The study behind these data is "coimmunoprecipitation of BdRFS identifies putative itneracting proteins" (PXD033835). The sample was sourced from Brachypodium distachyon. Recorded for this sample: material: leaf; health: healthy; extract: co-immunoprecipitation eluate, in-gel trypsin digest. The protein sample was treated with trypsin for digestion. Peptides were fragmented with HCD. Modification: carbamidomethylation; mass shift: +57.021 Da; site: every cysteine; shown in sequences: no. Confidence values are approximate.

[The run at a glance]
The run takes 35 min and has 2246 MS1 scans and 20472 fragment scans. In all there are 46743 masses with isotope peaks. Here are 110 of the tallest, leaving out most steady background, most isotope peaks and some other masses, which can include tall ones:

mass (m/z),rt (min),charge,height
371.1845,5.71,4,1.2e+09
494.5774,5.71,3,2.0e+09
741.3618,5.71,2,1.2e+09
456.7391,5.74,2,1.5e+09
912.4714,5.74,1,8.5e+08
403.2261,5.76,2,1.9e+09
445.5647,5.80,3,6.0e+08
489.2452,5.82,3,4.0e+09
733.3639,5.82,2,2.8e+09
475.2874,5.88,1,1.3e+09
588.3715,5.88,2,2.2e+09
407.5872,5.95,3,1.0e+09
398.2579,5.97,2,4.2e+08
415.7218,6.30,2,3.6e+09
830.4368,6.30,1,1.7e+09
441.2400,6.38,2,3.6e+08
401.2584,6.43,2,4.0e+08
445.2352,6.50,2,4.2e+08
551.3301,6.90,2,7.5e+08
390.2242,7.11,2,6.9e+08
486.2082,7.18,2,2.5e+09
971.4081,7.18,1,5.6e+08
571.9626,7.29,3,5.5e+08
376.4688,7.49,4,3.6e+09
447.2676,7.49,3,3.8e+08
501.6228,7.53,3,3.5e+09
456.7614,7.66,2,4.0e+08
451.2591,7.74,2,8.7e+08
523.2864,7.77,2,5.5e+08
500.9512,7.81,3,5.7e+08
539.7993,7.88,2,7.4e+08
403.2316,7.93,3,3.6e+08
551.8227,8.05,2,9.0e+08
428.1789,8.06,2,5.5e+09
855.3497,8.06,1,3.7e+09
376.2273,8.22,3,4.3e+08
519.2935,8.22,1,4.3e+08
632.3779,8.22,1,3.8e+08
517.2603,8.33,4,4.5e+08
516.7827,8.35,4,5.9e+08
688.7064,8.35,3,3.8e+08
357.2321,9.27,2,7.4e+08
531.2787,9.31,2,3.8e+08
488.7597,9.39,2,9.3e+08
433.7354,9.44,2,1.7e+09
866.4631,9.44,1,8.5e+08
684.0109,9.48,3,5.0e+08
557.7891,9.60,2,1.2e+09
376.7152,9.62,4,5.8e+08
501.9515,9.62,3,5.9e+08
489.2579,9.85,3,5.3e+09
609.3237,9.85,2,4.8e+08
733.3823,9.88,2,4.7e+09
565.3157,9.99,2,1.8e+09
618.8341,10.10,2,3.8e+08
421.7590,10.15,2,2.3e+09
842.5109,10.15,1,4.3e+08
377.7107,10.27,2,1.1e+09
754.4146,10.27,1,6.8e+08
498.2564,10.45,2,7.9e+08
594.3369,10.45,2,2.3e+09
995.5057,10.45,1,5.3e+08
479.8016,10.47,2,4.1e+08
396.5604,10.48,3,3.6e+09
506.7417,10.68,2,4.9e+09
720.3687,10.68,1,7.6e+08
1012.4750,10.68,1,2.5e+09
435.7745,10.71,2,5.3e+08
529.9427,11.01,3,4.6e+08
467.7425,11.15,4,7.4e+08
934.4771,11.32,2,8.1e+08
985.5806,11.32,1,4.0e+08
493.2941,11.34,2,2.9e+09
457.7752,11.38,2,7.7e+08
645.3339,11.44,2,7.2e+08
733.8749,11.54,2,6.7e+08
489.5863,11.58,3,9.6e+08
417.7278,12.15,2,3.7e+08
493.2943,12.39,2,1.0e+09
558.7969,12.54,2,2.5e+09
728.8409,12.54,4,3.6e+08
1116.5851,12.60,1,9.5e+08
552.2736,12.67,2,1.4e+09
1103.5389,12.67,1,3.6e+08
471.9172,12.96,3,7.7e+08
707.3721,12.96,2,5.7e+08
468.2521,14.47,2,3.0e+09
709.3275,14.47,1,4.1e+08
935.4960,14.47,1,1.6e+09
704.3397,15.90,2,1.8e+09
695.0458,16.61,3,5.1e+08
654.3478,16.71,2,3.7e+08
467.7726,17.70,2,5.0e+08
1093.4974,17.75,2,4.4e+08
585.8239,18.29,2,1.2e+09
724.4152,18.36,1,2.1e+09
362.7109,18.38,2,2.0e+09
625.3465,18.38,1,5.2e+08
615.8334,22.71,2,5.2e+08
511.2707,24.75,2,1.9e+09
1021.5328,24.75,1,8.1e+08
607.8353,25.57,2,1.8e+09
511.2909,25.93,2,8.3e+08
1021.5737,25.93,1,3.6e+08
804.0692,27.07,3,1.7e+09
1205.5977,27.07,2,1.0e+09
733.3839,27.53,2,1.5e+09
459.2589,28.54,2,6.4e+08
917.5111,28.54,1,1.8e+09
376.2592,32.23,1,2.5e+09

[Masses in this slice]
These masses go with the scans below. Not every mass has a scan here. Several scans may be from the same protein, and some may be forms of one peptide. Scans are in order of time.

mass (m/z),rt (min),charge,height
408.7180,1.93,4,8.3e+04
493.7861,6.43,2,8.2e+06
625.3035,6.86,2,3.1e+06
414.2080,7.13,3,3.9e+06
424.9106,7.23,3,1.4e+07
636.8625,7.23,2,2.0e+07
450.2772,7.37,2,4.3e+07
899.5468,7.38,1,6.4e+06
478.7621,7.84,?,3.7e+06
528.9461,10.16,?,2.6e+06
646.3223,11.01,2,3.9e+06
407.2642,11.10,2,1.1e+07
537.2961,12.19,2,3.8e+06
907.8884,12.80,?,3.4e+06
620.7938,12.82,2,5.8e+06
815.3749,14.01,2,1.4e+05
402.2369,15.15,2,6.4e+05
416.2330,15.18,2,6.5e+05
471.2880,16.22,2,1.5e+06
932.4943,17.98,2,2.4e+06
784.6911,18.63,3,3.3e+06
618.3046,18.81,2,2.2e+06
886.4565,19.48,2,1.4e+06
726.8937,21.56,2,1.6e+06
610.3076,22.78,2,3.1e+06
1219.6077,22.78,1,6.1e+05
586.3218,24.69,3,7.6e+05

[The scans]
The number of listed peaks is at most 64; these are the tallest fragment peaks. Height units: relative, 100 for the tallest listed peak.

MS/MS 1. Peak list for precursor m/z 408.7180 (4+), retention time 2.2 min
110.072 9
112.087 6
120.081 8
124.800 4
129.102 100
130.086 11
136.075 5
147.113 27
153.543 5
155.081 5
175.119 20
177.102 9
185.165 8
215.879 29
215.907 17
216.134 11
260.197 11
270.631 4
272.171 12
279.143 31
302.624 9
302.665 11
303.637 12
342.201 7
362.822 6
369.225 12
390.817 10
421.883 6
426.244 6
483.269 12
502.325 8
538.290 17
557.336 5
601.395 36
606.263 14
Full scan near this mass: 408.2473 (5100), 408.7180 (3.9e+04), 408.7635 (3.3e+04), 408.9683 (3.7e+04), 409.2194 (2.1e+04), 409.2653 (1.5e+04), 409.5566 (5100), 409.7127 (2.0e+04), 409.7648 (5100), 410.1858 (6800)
ID: RREDGPRPGQGGPPR
Match probability: 0.90
From: 40S ribosomal protein S26 (LOC100834999, I1GLN7)
Labelled peaks: 175.119 y1; 272.171 y2; 369.225 y3; 426.244 y4; 483.269 y5; 538.290 y11^2; 279.143 b4^2; 421.883 b12^3; 270.631 b4-NH3^2; 112.087 Imm-R-NH3

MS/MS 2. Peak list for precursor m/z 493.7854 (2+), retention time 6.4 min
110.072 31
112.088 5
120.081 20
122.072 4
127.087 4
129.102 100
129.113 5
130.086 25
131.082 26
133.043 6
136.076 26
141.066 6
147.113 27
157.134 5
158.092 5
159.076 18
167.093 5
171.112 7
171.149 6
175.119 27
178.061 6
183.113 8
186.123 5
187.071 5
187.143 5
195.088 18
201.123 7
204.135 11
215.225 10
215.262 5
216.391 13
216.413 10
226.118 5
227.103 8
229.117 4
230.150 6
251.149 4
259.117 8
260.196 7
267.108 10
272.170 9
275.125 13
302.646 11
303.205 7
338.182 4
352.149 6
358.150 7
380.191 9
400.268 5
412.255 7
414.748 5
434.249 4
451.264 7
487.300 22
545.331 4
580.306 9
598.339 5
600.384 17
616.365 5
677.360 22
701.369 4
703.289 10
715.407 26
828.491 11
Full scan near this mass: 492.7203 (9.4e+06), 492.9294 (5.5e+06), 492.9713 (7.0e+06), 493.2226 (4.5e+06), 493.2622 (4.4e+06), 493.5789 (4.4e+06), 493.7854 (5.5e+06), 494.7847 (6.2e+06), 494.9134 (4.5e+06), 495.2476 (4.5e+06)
ID: SALDLSKPR
Match probability: 0.99
From: Haloacid dehalogenase-like hydrolase family protein (LOC100846410, I1HRC4)
Labelled peaks: 175.119 y1; 272.170 y2; 400.268 y3; 487.300 y4; 600.384 y5; 828.491 y7; 414.748 y7^2; 159.076 b2; 715.407 b7; 158.092 y1-NH3; 141.066 b2-H2O; 131.082 a2; 112.088 Imm-R-NH3; 129.113 Imm-R

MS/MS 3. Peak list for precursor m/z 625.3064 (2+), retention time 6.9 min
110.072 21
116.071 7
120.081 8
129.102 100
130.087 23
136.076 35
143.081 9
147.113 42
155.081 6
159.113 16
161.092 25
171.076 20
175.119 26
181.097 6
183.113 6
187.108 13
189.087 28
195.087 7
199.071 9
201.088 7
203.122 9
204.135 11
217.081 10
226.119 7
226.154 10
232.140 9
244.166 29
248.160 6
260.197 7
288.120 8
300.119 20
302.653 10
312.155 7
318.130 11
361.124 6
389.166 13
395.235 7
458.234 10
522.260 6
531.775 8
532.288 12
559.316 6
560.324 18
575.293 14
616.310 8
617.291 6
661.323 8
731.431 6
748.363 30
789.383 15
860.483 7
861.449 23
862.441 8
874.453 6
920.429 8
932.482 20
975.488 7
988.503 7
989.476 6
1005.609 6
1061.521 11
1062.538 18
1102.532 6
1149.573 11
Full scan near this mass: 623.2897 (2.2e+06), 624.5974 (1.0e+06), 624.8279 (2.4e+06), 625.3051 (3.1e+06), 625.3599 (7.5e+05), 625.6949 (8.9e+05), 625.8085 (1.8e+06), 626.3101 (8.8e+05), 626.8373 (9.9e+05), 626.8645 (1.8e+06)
ID: TSEALSEHFTK
Match probability: 0.99
From: W2 domain-containing protein (LOC100829539, I1ILV8)
Labelled peaks: 147.113 y1; 248.160 y2; 532.288 y4; 661.323 y5; 748.363 y6; 861.449 y7; 932.482 y8; 1061.521 y9; 189.087 b2; 318.130 b3; 389.166 b4; 129.102 y1-H2O; 130.087 y1-NH3; 458.234 y8-NH3^2; 522.260 y9-H2O^2; 171.076 b2-H2O; 300.119 b3-H2O; 161.092 a2; 288.120 internal SEA; 110.072 Imm-H; 120.081 Imm-F
Probably co-isolated: VSSDESDRLLK, charge 2, m/z 624.82; its peaks: 187.108 b2; 260.197 y2; 860.483 y7; 1062.538 y9; 1102.532 b10; 1149.573 y10

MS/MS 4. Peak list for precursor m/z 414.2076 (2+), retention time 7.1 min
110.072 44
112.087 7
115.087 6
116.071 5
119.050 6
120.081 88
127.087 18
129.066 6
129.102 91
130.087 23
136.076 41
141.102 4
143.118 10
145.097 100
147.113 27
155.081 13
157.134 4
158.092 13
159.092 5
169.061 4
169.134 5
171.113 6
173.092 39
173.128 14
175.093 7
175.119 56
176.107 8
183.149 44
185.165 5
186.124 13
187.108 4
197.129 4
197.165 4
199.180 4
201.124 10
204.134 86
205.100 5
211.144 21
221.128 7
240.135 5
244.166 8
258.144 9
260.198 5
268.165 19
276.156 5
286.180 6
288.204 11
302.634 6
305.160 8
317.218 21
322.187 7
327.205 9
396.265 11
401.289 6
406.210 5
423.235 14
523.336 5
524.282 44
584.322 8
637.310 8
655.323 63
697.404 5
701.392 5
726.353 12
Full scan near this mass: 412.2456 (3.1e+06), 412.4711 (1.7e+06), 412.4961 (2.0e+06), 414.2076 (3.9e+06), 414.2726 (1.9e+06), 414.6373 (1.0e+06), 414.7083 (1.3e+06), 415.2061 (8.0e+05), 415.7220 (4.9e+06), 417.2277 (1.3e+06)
ID: TAMTTFR
Match probability: 0.98
From: Starch synthase, chloroplastic/amyloplastic (LOC100826095, I1H0T2)
Labelled peaks: 175.119 y1; 322.187 y2; 423.235 y3; 524.282 y4; 655.323 y5; 173.092 b2; 158.092 y1-NH3; 305.160 y2-NH3; 406.210 y3-NH3; 637.310 y5-H2O; 155.081 b2-H2O; 145.097 a2; 112.087 Imm-R-NH3; 120.081 Imm-F

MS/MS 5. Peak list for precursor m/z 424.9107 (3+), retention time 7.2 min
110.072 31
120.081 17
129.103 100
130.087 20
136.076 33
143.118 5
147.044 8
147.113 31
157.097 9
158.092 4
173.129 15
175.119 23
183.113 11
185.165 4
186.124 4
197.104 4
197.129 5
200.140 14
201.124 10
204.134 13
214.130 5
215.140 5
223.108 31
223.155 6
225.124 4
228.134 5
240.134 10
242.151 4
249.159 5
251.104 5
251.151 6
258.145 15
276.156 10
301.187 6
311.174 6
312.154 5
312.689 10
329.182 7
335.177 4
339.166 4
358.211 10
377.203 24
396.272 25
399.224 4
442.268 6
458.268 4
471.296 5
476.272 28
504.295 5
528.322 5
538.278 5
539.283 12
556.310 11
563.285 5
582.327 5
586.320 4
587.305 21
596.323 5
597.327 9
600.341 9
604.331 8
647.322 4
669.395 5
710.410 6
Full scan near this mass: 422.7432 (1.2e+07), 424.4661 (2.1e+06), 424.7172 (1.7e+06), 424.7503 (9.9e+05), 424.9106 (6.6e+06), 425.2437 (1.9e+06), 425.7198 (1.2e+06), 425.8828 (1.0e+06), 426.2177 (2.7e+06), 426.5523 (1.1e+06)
ID: AKEINLQVTEK
Match probability: 0.99
From: Clp R domain-containing protein (LOC100825356, I1ITH3)
Labelled peaks: 147.113 y1; 276.156 y2; 377.203 y3; 476.272 y4; 604.331 y5; 200.140 b2; 329.182 b3; 442.268 b4; 556.310 b5; 669.395 b6; 129.103 y1-H2O; 130.087 y1-NH3; 258.145 y2-H2O; 586.320 y5-H2O; 587.305 y5-NH3; 183.113 b2-NH3; 311.174 b3-H2O; 312.154 b3-NH3; 539.283 b5-NH3; 301.187 a3

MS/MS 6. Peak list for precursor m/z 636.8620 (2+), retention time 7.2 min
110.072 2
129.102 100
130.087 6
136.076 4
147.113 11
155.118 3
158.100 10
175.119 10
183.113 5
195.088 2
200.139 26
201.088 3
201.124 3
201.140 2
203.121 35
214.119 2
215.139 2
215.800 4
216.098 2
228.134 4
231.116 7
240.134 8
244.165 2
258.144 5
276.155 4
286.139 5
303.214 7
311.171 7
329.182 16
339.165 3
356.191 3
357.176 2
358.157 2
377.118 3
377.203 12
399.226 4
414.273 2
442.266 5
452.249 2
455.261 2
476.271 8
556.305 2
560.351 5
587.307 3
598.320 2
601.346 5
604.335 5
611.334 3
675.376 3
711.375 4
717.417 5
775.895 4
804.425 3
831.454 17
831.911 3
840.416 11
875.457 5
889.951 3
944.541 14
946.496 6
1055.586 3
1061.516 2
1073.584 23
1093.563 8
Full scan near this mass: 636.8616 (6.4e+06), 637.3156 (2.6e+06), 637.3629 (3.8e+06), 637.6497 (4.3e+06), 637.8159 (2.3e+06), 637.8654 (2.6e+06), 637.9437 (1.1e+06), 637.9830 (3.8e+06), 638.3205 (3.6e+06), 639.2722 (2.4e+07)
Same neutral mass as scan 5, in a different charge state and at about the same time. The peaks in common include that scan's b3, b4, b5, y1, y2, y3, y4 and y5.
ID: AKEINLQVTEK
Match probability: 0.99
From: Clp R domain-containing protein (LOC100825356, I1ITH3)
Labelled peaks: 147.113 y1; 276.155 y2; 377.203 y3; 476.271 y4; 604.335 y5; 717.417 y6; 831.454 y7; 944.541 y8; 1073.584 y9; 601.346 y10^2; 200.139 b2; 329.182 b3; 442.266 b4; 556.305 b5; 399.226 b7^2; 129.102 y1-H2O; 130.087 y1-NH3; 258.144 y2-H2O; 587.307 y5-NH3; 183.113 b2-NH3; 311.171 b3-H2O; 414.273 a4; 339.165 internal EIN-H2O; 356.191 internal NLQ; 357.176 internal EIN; 455.261 internal NLQV

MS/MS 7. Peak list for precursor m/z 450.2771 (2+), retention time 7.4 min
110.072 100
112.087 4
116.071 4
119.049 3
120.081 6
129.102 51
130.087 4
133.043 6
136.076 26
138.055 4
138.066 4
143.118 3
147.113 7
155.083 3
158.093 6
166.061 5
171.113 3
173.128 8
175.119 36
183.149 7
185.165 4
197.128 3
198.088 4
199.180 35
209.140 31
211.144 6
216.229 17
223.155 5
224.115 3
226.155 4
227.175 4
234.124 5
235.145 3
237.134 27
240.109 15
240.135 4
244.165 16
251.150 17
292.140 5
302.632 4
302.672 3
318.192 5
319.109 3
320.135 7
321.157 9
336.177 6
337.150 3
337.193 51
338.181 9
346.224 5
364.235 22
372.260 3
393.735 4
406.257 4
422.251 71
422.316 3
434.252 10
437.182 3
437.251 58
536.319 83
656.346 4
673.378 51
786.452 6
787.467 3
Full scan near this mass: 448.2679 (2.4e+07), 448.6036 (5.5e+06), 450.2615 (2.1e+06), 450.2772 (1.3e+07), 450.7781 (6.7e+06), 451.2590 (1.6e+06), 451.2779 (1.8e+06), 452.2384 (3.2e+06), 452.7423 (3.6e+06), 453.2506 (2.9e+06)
ID: LLHVVYR
Match probability: 0.99
From: lactoylglutathione lyase (LOC100839089, I1HKT1)
Labelled peaks: 175.119 y1; 338.181 y2; 437.251 y3; 536.319 y4; 673.378 y5; 337.193 y5^2; 393.735 y6^2; 227.175 b2; 364.235 b3; 158.093 y1-NH3; 321.157 y2-NH3; 656.346 y5-NH3; 346.224 b3-H2O; 199.180 a2; 209.140 internal HV-CO; 223.155 internal LH-CO; 237.134 internal HV; 251.150 internal LH; 110.072 Imm-H; 112.087 Imm-R-NH3; 136.076 Imm-Y

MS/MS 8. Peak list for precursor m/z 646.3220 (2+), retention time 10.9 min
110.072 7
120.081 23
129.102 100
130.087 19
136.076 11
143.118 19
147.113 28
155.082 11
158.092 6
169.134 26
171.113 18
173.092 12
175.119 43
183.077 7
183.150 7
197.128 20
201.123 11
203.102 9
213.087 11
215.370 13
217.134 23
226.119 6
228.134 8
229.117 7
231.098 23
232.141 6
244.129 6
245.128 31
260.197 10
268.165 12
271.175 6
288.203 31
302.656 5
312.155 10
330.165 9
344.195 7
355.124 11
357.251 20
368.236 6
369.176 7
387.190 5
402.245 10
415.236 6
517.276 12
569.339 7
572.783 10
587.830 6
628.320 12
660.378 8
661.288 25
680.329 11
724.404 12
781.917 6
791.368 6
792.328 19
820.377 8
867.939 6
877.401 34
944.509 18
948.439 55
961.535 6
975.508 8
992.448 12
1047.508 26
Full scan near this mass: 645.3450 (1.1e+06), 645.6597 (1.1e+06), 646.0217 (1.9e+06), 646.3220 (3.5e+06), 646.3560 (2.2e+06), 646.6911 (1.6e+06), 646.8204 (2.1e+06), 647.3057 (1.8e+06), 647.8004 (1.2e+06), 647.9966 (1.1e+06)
ID: FPVAGSTDDVQR
Match probability: 0.99
From: E1 ubiquitin-activating enzyme (LOC100836710, I1IV69)
Labelled peaks: 175.119 y1; 402.245 y3; 517.276 y4; 820.377 y7; 877.401 y8; 948.439 y9; 1047.508 y10; 572.783 y11^2; 245.128 b2; 344.195 b3; 415.236 b4; 158.092 y1-NH3; 217.134 a2; 228.134 internal VAG; 268.165 internal PVA; 120.081 Imm-F

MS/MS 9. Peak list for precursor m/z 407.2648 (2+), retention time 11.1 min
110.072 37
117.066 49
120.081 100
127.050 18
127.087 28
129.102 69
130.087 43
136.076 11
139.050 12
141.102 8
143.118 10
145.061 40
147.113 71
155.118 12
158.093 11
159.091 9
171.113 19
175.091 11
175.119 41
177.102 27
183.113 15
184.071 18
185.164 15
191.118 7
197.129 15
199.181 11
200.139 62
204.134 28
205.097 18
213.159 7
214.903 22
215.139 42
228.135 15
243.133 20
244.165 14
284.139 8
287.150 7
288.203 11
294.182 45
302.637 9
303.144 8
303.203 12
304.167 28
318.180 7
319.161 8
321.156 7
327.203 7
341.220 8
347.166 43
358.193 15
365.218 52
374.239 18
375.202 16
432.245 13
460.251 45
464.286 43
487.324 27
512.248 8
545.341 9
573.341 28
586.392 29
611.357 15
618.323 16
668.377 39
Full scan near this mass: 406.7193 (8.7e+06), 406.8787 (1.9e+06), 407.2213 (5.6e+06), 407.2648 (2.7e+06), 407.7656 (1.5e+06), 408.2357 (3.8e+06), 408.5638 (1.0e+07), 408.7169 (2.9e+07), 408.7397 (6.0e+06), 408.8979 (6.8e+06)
ID: NLVLAGVK
Match probability: 0.75
Other candidates: other [0.25]
From: E1 ubiquitin-activating enzyme (LOC100836710, I1IV69), if the peptide is right
Labelled peaks: 147.113 y1; 303.203 y3; 374.239 y4; 487.324 y5; 244.165 y5^2; 586.392 y6; 228.135 b2; 327.203 b3; 129.102 y1-H2O; 130.087 y1-NH3; 200.139 a2

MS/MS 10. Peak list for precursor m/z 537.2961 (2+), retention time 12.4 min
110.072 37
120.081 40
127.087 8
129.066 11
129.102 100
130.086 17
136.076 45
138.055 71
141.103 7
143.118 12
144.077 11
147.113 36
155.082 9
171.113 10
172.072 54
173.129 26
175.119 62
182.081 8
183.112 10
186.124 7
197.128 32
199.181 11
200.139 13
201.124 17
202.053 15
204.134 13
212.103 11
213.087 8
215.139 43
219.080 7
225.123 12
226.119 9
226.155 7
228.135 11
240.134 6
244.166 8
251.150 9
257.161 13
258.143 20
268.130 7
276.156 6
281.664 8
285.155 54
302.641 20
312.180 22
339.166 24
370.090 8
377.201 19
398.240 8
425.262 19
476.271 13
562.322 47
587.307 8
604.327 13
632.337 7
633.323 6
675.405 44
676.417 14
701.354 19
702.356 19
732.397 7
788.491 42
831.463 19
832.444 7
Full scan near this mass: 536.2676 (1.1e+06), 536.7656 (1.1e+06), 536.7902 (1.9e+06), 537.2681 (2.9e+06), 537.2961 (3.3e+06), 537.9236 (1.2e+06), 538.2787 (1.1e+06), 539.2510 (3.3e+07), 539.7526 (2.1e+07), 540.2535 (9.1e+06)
Compared with scan 6, the neutral mass is about 199.13 Da lighter. Shared peaks include that scan's y1, y2, y3, y4, y5 and y7.
ID: EINLQVTEK
Match probability: 0.98
From: Clp R domain-containing protein (LOC100825356, I1ITH3)
Labelled peaks: 147.113 y1; 276.156 y2; 377.201 y3; 476.271 y4; 604.327 y5; 831.463 y7; 129.102 y1-H2O; 130.086 y1-NH3; 258.143 y2-H2O; 587.307 y5-NH3; 225.123 b2-H2O; 339.166 b3-H2O; 215.139 a2

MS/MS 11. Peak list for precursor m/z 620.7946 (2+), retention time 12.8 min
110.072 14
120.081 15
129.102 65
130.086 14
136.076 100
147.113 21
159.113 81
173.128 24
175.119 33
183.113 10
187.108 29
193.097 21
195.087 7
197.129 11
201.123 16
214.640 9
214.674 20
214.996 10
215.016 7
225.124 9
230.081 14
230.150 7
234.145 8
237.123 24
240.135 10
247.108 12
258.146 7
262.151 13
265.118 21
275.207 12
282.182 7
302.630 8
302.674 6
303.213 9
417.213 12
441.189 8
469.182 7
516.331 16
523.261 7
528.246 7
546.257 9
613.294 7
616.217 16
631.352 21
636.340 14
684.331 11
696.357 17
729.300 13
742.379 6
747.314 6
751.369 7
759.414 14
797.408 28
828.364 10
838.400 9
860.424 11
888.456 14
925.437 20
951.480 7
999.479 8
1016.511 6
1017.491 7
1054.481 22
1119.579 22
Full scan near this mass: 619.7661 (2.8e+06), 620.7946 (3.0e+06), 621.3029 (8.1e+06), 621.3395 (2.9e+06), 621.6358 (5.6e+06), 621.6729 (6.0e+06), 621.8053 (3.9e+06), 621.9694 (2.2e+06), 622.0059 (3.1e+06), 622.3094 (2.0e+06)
ID: SVESSDLNFSR
Match probability: 0.99
From: W2 domain-containing protein (LOC100829539, I1ILV8)
Labelled peaks: 175.119 y1; 262.151 y2; 523.261 y4; 636.340 y5; 751.369 y6; 838.400 y7; 925.437 y8; 1054.481 y9; 187.108 b2; 159.113 a2; 120.081 Imm-F

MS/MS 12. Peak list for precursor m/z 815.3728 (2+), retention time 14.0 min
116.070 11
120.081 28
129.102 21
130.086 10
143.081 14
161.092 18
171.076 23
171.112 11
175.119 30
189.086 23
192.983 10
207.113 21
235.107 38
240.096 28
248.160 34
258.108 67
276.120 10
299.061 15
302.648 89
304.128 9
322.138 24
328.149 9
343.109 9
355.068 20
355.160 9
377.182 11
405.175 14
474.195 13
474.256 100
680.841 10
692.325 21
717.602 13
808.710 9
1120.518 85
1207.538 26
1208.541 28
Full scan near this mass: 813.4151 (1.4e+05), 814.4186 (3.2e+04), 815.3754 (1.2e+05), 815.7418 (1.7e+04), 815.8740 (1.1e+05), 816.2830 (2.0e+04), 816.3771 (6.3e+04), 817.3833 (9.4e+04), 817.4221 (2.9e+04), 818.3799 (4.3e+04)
ID: STSFSPTTESMPETK
Match probability: 0.98
From: Electron transfer flavoprotein subunit alpha (LOC100829269, I1GL66)
Labelled peaks: 248.160 y2; 474.256 y4; 692.325 y6; 1120.518 y10; 1207.538 y11; 189.086 b2; 276.120 b3; 129.102 y1-H2O; 130.086 y1-NH3; 171.076 b2-H2O; 258.108 b3-H2O; 405.175 b4-H2O; 161.092 a2; 207.113 internal SF-CO; 235.107 internal SF; 304.128 internal SFS-H2O; 322.138 internal SFS; 328.149 internal PET; 120.081 Imm-F; 1208.541 y11+i

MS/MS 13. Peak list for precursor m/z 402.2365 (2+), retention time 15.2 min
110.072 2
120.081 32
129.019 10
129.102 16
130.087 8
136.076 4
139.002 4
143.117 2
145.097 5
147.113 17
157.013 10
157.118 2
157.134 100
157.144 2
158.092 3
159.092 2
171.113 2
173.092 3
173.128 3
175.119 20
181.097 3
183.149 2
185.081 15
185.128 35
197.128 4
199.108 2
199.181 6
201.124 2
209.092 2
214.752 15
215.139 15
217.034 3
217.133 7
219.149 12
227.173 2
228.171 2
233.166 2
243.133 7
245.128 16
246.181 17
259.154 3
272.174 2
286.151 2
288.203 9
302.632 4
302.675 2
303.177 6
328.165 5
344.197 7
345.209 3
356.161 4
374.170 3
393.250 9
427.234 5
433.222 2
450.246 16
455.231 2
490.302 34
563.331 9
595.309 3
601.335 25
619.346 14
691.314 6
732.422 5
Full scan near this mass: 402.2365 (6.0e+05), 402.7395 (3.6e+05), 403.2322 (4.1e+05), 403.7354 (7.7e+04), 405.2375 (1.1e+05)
ID: ALEPFVK
Match probability: 0.95
From: W2 domain-containing protein (LOC100829539, I1ILV8)
Labelled peaks: 147.113 y1; 246.181 y2; 393.250 y3; 490.302 y4; 619.346 y5; 732.422 y6; 185.128 b2; 129.102 y1-H2O; 130.087 y1-NH3; 228.171 y2-H2O; 601.335 y5-H2O; 157.134 a2; 215.139 internal LE-CO; 217.133 internal PF-CO; 243.133 internal LE; 245.128 internal PF; 344.197 internal PFV; 356.161 internal EPF-H2O; 374.170 internal EPF; 120.081 Imm-F

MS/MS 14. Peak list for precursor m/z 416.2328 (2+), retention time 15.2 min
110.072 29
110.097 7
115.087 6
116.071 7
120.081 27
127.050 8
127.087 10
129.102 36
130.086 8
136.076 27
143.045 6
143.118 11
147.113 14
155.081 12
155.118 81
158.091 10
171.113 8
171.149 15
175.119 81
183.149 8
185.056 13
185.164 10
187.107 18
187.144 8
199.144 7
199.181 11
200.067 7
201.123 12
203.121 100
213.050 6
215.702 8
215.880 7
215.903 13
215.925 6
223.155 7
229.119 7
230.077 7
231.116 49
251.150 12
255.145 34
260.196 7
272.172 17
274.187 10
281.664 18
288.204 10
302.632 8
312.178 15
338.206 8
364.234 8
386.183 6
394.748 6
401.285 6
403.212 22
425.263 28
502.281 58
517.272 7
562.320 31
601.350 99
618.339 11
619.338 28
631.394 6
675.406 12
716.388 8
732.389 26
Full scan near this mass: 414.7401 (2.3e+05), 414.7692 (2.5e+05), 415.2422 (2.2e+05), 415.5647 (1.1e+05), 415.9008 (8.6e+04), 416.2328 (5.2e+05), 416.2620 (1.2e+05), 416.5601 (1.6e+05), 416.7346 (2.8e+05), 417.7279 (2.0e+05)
ID: VMVVMPR
Match probability: 0.99
From: Starch synthase, chloroplastic/amyloplastic (LOC100826095, I1H0T2)
Labelled peaks: 175.119 y1; 272.172 y2; 403.212 y3; 502.281 y4; 601.350 y5; 732.389 y6; 231.116 b2; 158.091 y1-NH3; 255.145 y2-NH3; 386.183 y3-NH3; 203.121 a2; 171.149 internal VV-CO; 199.144 internal VV

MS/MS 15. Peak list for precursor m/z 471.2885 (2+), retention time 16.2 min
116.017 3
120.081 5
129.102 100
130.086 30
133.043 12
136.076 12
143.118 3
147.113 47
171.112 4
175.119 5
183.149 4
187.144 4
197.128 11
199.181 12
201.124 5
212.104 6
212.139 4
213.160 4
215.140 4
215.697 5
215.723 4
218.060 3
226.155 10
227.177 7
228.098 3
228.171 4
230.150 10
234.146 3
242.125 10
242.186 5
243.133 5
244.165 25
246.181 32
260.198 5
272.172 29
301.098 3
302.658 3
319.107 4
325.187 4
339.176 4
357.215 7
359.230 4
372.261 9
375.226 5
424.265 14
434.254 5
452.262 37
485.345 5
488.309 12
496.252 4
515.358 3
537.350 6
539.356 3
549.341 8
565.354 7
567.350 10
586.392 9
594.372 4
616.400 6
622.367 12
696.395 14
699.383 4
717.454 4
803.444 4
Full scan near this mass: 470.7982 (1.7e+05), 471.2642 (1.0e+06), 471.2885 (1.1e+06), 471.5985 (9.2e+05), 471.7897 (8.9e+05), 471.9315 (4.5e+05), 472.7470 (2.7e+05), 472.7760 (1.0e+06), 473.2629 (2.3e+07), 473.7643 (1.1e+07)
ID: (pyro)-QLTKLEVK
Match probability: 0.99
From: Clp R domain-containing protein (LOC100825356, I1ITH3)
Labelled peaks: 147.113 y1; 246.181 y2; 375.226 y3; 488.309 y4; 616.400 y5; 717.454 y6; 359.230 y6^2; 567.350 b5; 696.395 b6; 129.102 y1-H2O; 130.086 y1-NH3; 228.171 y2-H2O; 357.215 y3-H2O; 549.341 b5-H2O; 197.128 a2; 539.356 a5

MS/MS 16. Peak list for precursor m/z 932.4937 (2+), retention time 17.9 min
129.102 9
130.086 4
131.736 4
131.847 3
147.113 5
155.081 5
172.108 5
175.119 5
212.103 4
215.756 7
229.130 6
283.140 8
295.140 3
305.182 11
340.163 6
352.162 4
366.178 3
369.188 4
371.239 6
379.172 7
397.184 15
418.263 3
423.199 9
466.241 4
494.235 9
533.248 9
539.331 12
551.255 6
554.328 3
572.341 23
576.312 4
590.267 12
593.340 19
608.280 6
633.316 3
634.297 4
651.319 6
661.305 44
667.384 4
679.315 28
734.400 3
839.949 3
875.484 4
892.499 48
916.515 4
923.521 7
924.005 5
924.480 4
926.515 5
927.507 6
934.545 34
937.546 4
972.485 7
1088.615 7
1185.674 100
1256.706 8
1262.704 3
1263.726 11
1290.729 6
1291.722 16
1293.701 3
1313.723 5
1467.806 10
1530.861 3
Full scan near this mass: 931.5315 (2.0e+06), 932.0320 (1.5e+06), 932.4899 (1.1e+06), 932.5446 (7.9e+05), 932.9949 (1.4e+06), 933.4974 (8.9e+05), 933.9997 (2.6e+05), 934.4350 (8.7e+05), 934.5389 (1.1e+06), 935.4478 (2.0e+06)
ID: AGGPGGPGGAPPVPGAGAPAPRV
Match probability: 0.99
From: 40S ribosomal protein S26 (LOC100834999, I1GLN7)
Labelled peaks: 371.239 y3; 539.331 y5; 667.384 y7; 892.499 y10; 1088.615 y12; 1185.674 y13; 593.340 y13^2; 1256.706 y14; 1313.723 y15; 1467.806 y17; 734.400 y17^2; 839.949 y20^2; 283.140 b4; 340.163 b5; 397.184 b6; 494.235 b7; 551.255 b8; 608.280 b9; 679.315 b10; 972.485 b13; 875.484 y10-NH3; 379.172 b6-H2O; 533.248 b8-H2O; 590.267 b9-H2O; 661.305 b10-H2O; 369.188 a6; 466.241 a7; 651.319 a10; 155.081 internal GP; 212.103 internal GGP; 366.178 internal PGGPG; 423.199 internal PGGPGG

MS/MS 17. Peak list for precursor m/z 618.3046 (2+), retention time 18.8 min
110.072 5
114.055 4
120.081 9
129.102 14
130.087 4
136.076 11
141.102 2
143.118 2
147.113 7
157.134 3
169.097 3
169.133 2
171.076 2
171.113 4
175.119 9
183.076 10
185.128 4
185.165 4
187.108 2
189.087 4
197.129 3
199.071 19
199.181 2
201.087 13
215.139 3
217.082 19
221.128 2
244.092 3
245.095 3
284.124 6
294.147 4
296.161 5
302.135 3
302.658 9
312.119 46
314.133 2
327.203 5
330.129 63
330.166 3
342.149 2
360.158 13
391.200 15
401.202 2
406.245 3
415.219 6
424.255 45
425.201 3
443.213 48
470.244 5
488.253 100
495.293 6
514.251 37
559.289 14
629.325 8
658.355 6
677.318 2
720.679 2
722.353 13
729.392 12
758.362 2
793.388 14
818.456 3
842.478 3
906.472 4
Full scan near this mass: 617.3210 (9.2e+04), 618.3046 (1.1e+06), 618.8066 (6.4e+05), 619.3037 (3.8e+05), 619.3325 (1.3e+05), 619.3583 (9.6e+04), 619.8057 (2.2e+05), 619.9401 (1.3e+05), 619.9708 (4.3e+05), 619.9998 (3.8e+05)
ID: (ac)-ASELAYAPPM(ox)K
Match probability: 0.99
From: Small ribosomal subunit protein uS10 domain-containing protein (LOC100838410, I1H1V2)
Labelled peaks: 147.113 y1; 294.147 y2; 391.200 y3; 488.253 y4; 559.289 y5; 722.353 y6; 793.388 y7; 906.472 y8; 114.055 b1; 201.087 b2; 330.129 b3; 443.213 b4; 514.251 b5; 677.318 b6; 129.102 y1-H2O; 130.087 y1-NH3; 327.203 y3-CH4SO; 424.255 y4-CH4SO; 470.244 y4-H2O; 495.293 y5-CH4SO; 658.355 y6-CH4SO; 729.392 y7-CH4SO; 842.478 y8-CH4SO; 183.076 b2-H2O; 312.119 b3-H2O; 425.201 b4-H2O; 302.135 a3; 415.219 a4; 141.102 internal AP-CO; 157.134 internal LA-CO; 169.097 internal AP; 185.128 internal LA; 189.087 internal SE-CO; 199.071 internal SE-H2O; 217.082 internal SE; 245.095 internal PM(ox); 330.166 internal SEL; 342.149 internal PPM(ox); 401.202 internal SELA; 136.076 Imm-Y

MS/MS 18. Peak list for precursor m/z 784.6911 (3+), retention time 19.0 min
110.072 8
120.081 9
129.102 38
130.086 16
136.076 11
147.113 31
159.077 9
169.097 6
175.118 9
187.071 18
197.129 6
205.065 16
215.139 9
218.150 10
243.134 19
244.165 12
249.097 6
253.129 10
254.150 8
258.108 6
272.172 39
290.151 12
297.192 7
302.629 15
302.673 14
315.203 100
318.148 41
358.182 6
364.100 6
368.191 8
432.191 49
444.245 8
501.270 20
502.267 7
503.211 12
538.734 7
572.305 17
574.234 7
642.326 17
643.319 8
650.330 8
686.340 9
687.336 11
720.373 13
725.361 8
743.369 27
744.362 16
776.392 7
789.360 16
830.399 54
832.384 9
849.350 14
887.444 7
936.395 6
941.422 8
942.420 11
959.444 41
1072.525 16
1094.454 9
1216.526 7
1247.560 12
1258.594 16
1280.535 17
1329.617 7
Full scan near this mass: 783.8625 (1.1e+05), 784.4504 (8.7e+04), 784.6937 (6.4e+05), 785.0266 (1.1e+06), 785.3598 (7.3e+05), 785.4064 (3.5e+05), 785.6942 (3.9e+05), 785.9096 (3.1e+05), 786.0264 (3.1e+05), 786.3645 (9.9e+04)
ID: unidentified

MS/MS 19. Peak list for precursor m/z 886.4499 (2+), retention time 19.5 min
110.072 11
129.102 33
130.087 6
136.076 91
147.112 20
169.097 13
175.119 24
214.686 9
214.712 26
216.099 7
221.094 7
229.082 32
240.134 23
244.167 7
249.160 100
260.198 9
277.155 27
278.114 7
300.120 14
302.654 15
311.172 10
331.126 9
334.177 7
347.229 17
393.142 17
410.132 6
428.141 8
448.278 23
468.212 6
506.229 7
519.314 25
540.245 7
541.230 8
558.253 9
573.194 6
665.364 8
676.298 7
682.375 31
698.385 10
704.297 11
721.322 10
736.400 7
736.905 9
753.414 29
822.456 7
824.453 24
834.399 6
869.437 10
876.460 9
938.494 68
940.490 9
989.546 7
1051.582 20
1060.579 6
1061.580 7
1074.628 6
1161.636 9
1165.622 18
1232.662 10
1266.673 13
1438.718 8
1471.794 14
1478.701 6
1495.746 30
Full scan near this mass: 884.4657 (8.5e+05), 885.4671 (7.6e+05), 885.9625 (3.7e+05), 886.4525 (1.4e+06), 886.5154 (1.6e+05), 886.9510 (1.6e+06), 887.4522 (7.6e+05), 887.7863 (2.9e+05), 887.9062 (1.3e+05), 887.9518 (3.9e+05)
ID: IYGGDTNINAAYATSLK
Match probability: 0.99
From: Peroxidase (LOC100834256, A0A0Q3KU45)
Labelled peaks: 147.112 y1; 260.198 y2; 347.229 y3; 448.278 y4; 519.314 y5; 682.375 y6; 753.414 y7; 824.453 y8; 938.494 y9; 1051.582 y10; 1165.622 y11; 1266.673 y12; 1438.718 y14; 1495.746 y15; 277.155 b2; 334.177 b3; 506.229 b5; 721.322 b7; 834.399 b8; 129.102 y1-H2O; 130.087 y1-NH3; 1478.701 y15-NH3; 704.297 b7-NH3; 249.160 a2; 216.099 internal TN; 221.094 internal YG; 278.114 internal YGG; 331.126 internal DTN; 393.142 internal YGGD; 136.076 Imm-Y

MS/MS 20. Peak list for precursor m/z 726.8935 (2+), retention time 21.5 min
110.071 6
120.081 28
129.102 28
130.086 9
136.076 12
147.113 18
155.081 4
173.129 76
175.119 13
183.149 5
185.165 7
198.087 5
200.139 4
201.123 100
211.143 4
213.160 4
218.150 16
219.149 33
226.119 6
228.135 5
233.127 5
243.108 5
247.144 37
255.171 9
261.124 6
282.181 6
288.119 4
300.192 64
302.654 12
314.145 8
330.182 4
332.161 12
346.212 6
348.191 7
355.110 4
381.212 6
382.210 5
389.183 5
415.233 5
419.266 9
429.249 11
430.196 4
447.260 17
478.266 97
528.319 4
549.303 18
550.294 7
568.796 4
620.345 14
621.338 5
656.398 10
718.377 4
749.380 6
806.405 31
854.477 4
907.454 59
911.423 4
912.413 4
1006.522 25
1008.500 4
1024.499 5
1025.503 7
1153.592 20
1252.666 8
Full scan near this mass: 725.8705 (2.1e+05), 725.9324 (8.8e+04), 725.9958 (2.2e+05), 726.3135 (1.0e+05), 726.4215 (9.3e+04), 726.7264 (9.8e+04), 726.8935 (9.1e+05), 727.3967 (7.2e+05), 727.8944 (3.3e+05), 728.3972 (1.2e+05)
ID: SIVFVTGEAAPYAK
Match probability: 0.99
From: Starch synthase, chloroplastic/amyloplastic (LOC100826095, I1H0T2)
Labelled peaks: 147.113 y1; 218.150 y2; 381.212 y3; 478.266 y4; 549.303 y5; 620.345 y6; 749.380 y7; 806.405 y8; 907.454 y9; 1006.522 y10; 1153.592 y11; 1252.666 y12; 201.123 b2; 300.192 b3; 447.260 b4; 129.102 y1-H2O; 130.086 y1-NH3; 200.139 y2-H2O; 282.181 b3-H2O; 429.249 b4-H2O; 528.319 b5-H2O; 173.129 a2; 419.266 a4; 718.377 precursor-NH3^2; 185.165 internal IV-CO; 213.160 internal IV; 219.149 internal VF-CO; 233.127 internal PY-CO; 247.144 internal VF; 261.124 internal PY; 288.119 internal TGE; 330.182 internal FVT-H2O; 332.161 internal APY; 346.212 internal VFV; 348.191 internal FVT; 120.081 Imm-F; 136.076 Imm-Y

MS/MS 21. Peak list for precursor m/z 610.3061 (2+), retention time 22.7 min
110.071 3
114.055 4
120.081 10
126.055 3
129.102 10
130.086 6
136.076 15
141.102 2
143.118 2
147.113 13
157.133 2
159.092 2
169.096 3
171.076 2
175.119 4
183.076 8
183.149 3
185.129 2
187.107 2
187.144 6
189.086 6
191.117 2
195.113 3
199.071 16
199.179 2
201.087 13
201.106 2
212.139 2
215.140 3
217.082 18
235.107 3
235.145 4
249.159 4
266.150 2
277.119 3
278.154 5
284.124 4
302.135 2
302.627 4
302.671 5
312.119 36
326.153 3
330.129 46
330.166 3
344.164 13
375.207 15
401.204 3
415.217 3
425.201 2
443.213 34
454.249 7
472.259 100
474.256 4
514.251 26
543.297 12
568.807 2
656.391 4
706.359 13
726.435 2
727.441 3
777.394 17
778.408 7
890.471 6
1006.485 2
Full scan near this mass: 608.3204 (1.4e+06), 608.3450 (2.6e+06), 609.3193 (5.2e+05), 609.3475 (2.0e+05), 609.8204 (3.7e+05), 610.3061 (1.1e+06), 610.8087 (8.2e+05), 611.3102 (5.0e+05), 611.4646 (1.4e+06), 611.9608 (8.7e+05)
Compared with scan 17, this peptide measures about 16.00 Da lighter. The peaks in common include scan 17's b1, b2, b3, b4, b5 and y1. Moved by the same mass: scan 17's y2 to 278.154, y3 to 375.207, y4 to 472.259, y5 to 543.297, y6 to 706.359.
ID: (ac)-ASELAYAPPMK
Match probability: 0.99
From: Small ribosomal subunit protein uS10 domain-containing protein (LOC100838410, I1H1V2)
Labelled peaks: 147.113 y1; 278.154 y2; 375.207 y3; 472.259 y4; 543.297 y5; 706.359 y6; 777.394 y7; 890.471 y8; 114.055 b1; 201.087 b2; 330.129 b3; 443.213 b4; 514.251 b5; 129.102 y1-H2O; 130.086 y1-NH3; 454.249 y4-H2O; 183.076 b2-H2O; 312.119 b3-H2O; 425.201 b4-H2O; 302.135 a3; 415.217 a4; 141.102 internal AP-CO; 157.133 internal LA-CO; 169.096 internal AP; 185.129 internal LA; 189.086 internal SE-CO; 195.113 internal PP; 199.071 internal SE-H2O; 217.082 internal SE; 235.107 internal AY; 266.150 internal APP; 326.153 internal PPM; 330.166 internal SEL; 401.204 internal SELA; 136.076 Imm-Y

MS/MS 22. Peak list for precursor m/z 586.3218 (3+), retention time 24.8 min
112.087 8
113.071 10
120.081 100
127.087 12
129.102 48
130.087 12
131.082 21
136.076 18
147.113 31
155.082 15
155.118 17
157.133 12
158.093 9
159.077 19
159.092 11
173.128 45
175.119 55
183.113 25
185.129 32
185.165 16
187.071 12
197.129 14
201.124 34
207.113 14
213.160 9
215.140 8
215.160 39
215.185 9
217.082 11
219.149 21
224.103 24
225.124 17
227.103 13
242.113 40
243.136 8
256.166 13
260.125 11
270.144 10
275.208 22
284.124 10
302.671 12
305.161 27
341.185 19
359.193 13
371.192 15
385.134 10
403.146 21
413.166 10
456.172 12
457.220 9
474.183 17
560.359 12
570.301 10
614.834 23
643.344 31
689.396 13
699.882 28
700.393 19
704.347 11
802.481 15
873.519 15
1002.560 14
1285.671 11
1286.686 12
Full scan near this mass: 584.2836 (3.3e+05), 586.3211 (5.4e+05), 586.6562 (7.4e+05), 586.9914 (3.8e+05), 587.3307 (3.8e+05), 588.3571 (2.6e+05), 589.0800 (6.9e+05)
ID: ASTVIGPEEALEWVKK
Match probability: 0.99
From: lactoylglutathione lyase (LOC100839089, I1HKT1)
Labelled peaks: 147.113 y1; 275.208 y2; 560.359 y4; 689.396 y5; 802.481 y6; 873.519 y7; 1002.560 y8; 614.834 y10^2; 1285.671 y11; 643.344 y11^2; 699.882 y12^2; 159.077 b2; 260.125 b3; 359.193 b4; 129.102 y1-H2O; 130.087 y1-NH3; 242.113 b3-H2O; 341.185 b4-H2O; 131.082 a2; 284.124 internal GPE; 413.166 internal GPEE; 159.092 Imm-W

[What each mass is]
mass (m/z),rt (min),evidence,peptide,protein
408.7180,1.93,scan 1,RREDGPRPGQGGPPR,40S ribosomal protein S26 (I1GLN7)
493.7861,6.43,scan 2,SALDLSKPR,Haloacid dehalogenase-like hydrolase family protein (I1HRC4)
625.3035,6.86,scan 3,TSEALSEHFTK,W2 domain-containing protein (I1ILV8)
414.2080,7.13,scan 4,TAMTTFR,"Starch synthase, chloroplastic/amyloplastic (I1H0T2)"
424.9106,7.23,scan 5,AKEINLQVTEK,Clp R domain-containing protein (I1ITH3)
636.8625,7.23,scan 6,AKEINLQVTEK,Clp R domain-containing protein (I1ITH3)
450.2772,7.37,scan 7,LLHVVYR,lactoylglutathione lyase (I1HKT1)
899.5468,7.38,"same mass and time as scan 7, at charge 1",LLHVVYR,lactoylglutathione lyase (I1HKT1)
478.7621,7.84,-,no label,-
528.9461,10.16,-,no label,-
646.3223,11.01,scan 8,FPVAGSTDDVQR,E1 ubiquitin-activating enzyme (I1IV69)
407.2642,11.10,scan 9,NLVLAGVK (uncertain),"E1 ubiquitin-activating enzyme (I1IV69), if the peptide is right"
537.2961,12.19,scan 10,EINLQVTEK,Clp R domain-containing protein (I1ITH3)
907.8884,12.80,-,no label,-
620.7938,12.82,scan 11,SVESSDLNFSR,W2 domain-containing protein (I1ILV8)
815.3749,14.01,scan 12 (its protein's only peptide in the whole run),STSFSPTTESMPETK,Electron transfer flavoprotein subunit alpha (I1GL66) (rests on one peptide)
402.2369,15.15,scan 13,ALEPFVK,W2 domain-containing protein (I1ILV8)
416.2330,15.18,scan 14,VMVVMPR,"Starch synthase, chloroplastic/amyloplastic (I1H0T2)"
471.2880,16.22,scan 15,(pyro)-QLTKLEVK,Clp R domain-containing protein (I1ITH3)
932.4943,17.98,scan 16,AGGPGGPGGAPPVPGAGAPAPRV,40S ribosomal protein S26 (I1GLN7)
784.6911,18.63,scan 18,no label,-
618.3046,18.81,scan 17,(ac)-ASELAYAPPM(ox)K,Small ribosomal subunit protein uS10 domain-containing protein (I1H1V2)
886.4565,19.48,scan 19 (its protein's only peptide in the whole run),IYGGDTNINAAYATSLK,Peroxidase (A0A0Q3KU45) (rests on one peptide)
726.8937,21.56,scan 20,SIVFVTGEAAPYAK,"Starch synthase, chloroplastic/amyloplastic (I1H0T2)"
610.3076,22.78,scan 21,(ac)-ASELAYAPPMK,Small ribosomal subunit protein uS10 domain-containing protein (I1H1V2)
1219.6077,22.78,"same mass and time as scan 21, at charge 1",(ac)-ASELAYAPPMK,Small ribosomal subunit protein uS10 domain-containing protein (I1H1V2)
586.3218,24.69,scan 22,ASTVIGPEEALEWVKK,lactoylglutathione lyase (I1HKT1)

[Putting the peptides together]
- Scans 1 and 16: 2 peptides of 40S ribosomal protein S26 (LOC100834999, I1GLN7). These scans cover residues 103-140 of its 140 residues.
- Scans 3, 11 and 13: 3 peptides of W2 domain-containing protein (LOC100829539, I1ILV8). These scans cover residues 51-61, 225-235 and 397-403 of its 412 residues.
- Scans 4, 14 and 20: 3 peptides of Starch synthase, chloroplastic/amyloplastic (LOC100826095, I1H0T2). These scans cover residues 149-162, 184-190 and 608-614 of its 656 residues.
- Scans 5, 6, 10 and 15: 3 peptides of Clp R domain-containing protein (LOC100825356, I1ITH3). These scans cover residues 812-819 and 835-845 of its 920 residues.
- Scans 7 and 22: 2 peptides of lactoylglutathione lyase (LOC100839089, I1HKT1). These scans cover residues 66-81 and 86-92 of its 348 residues.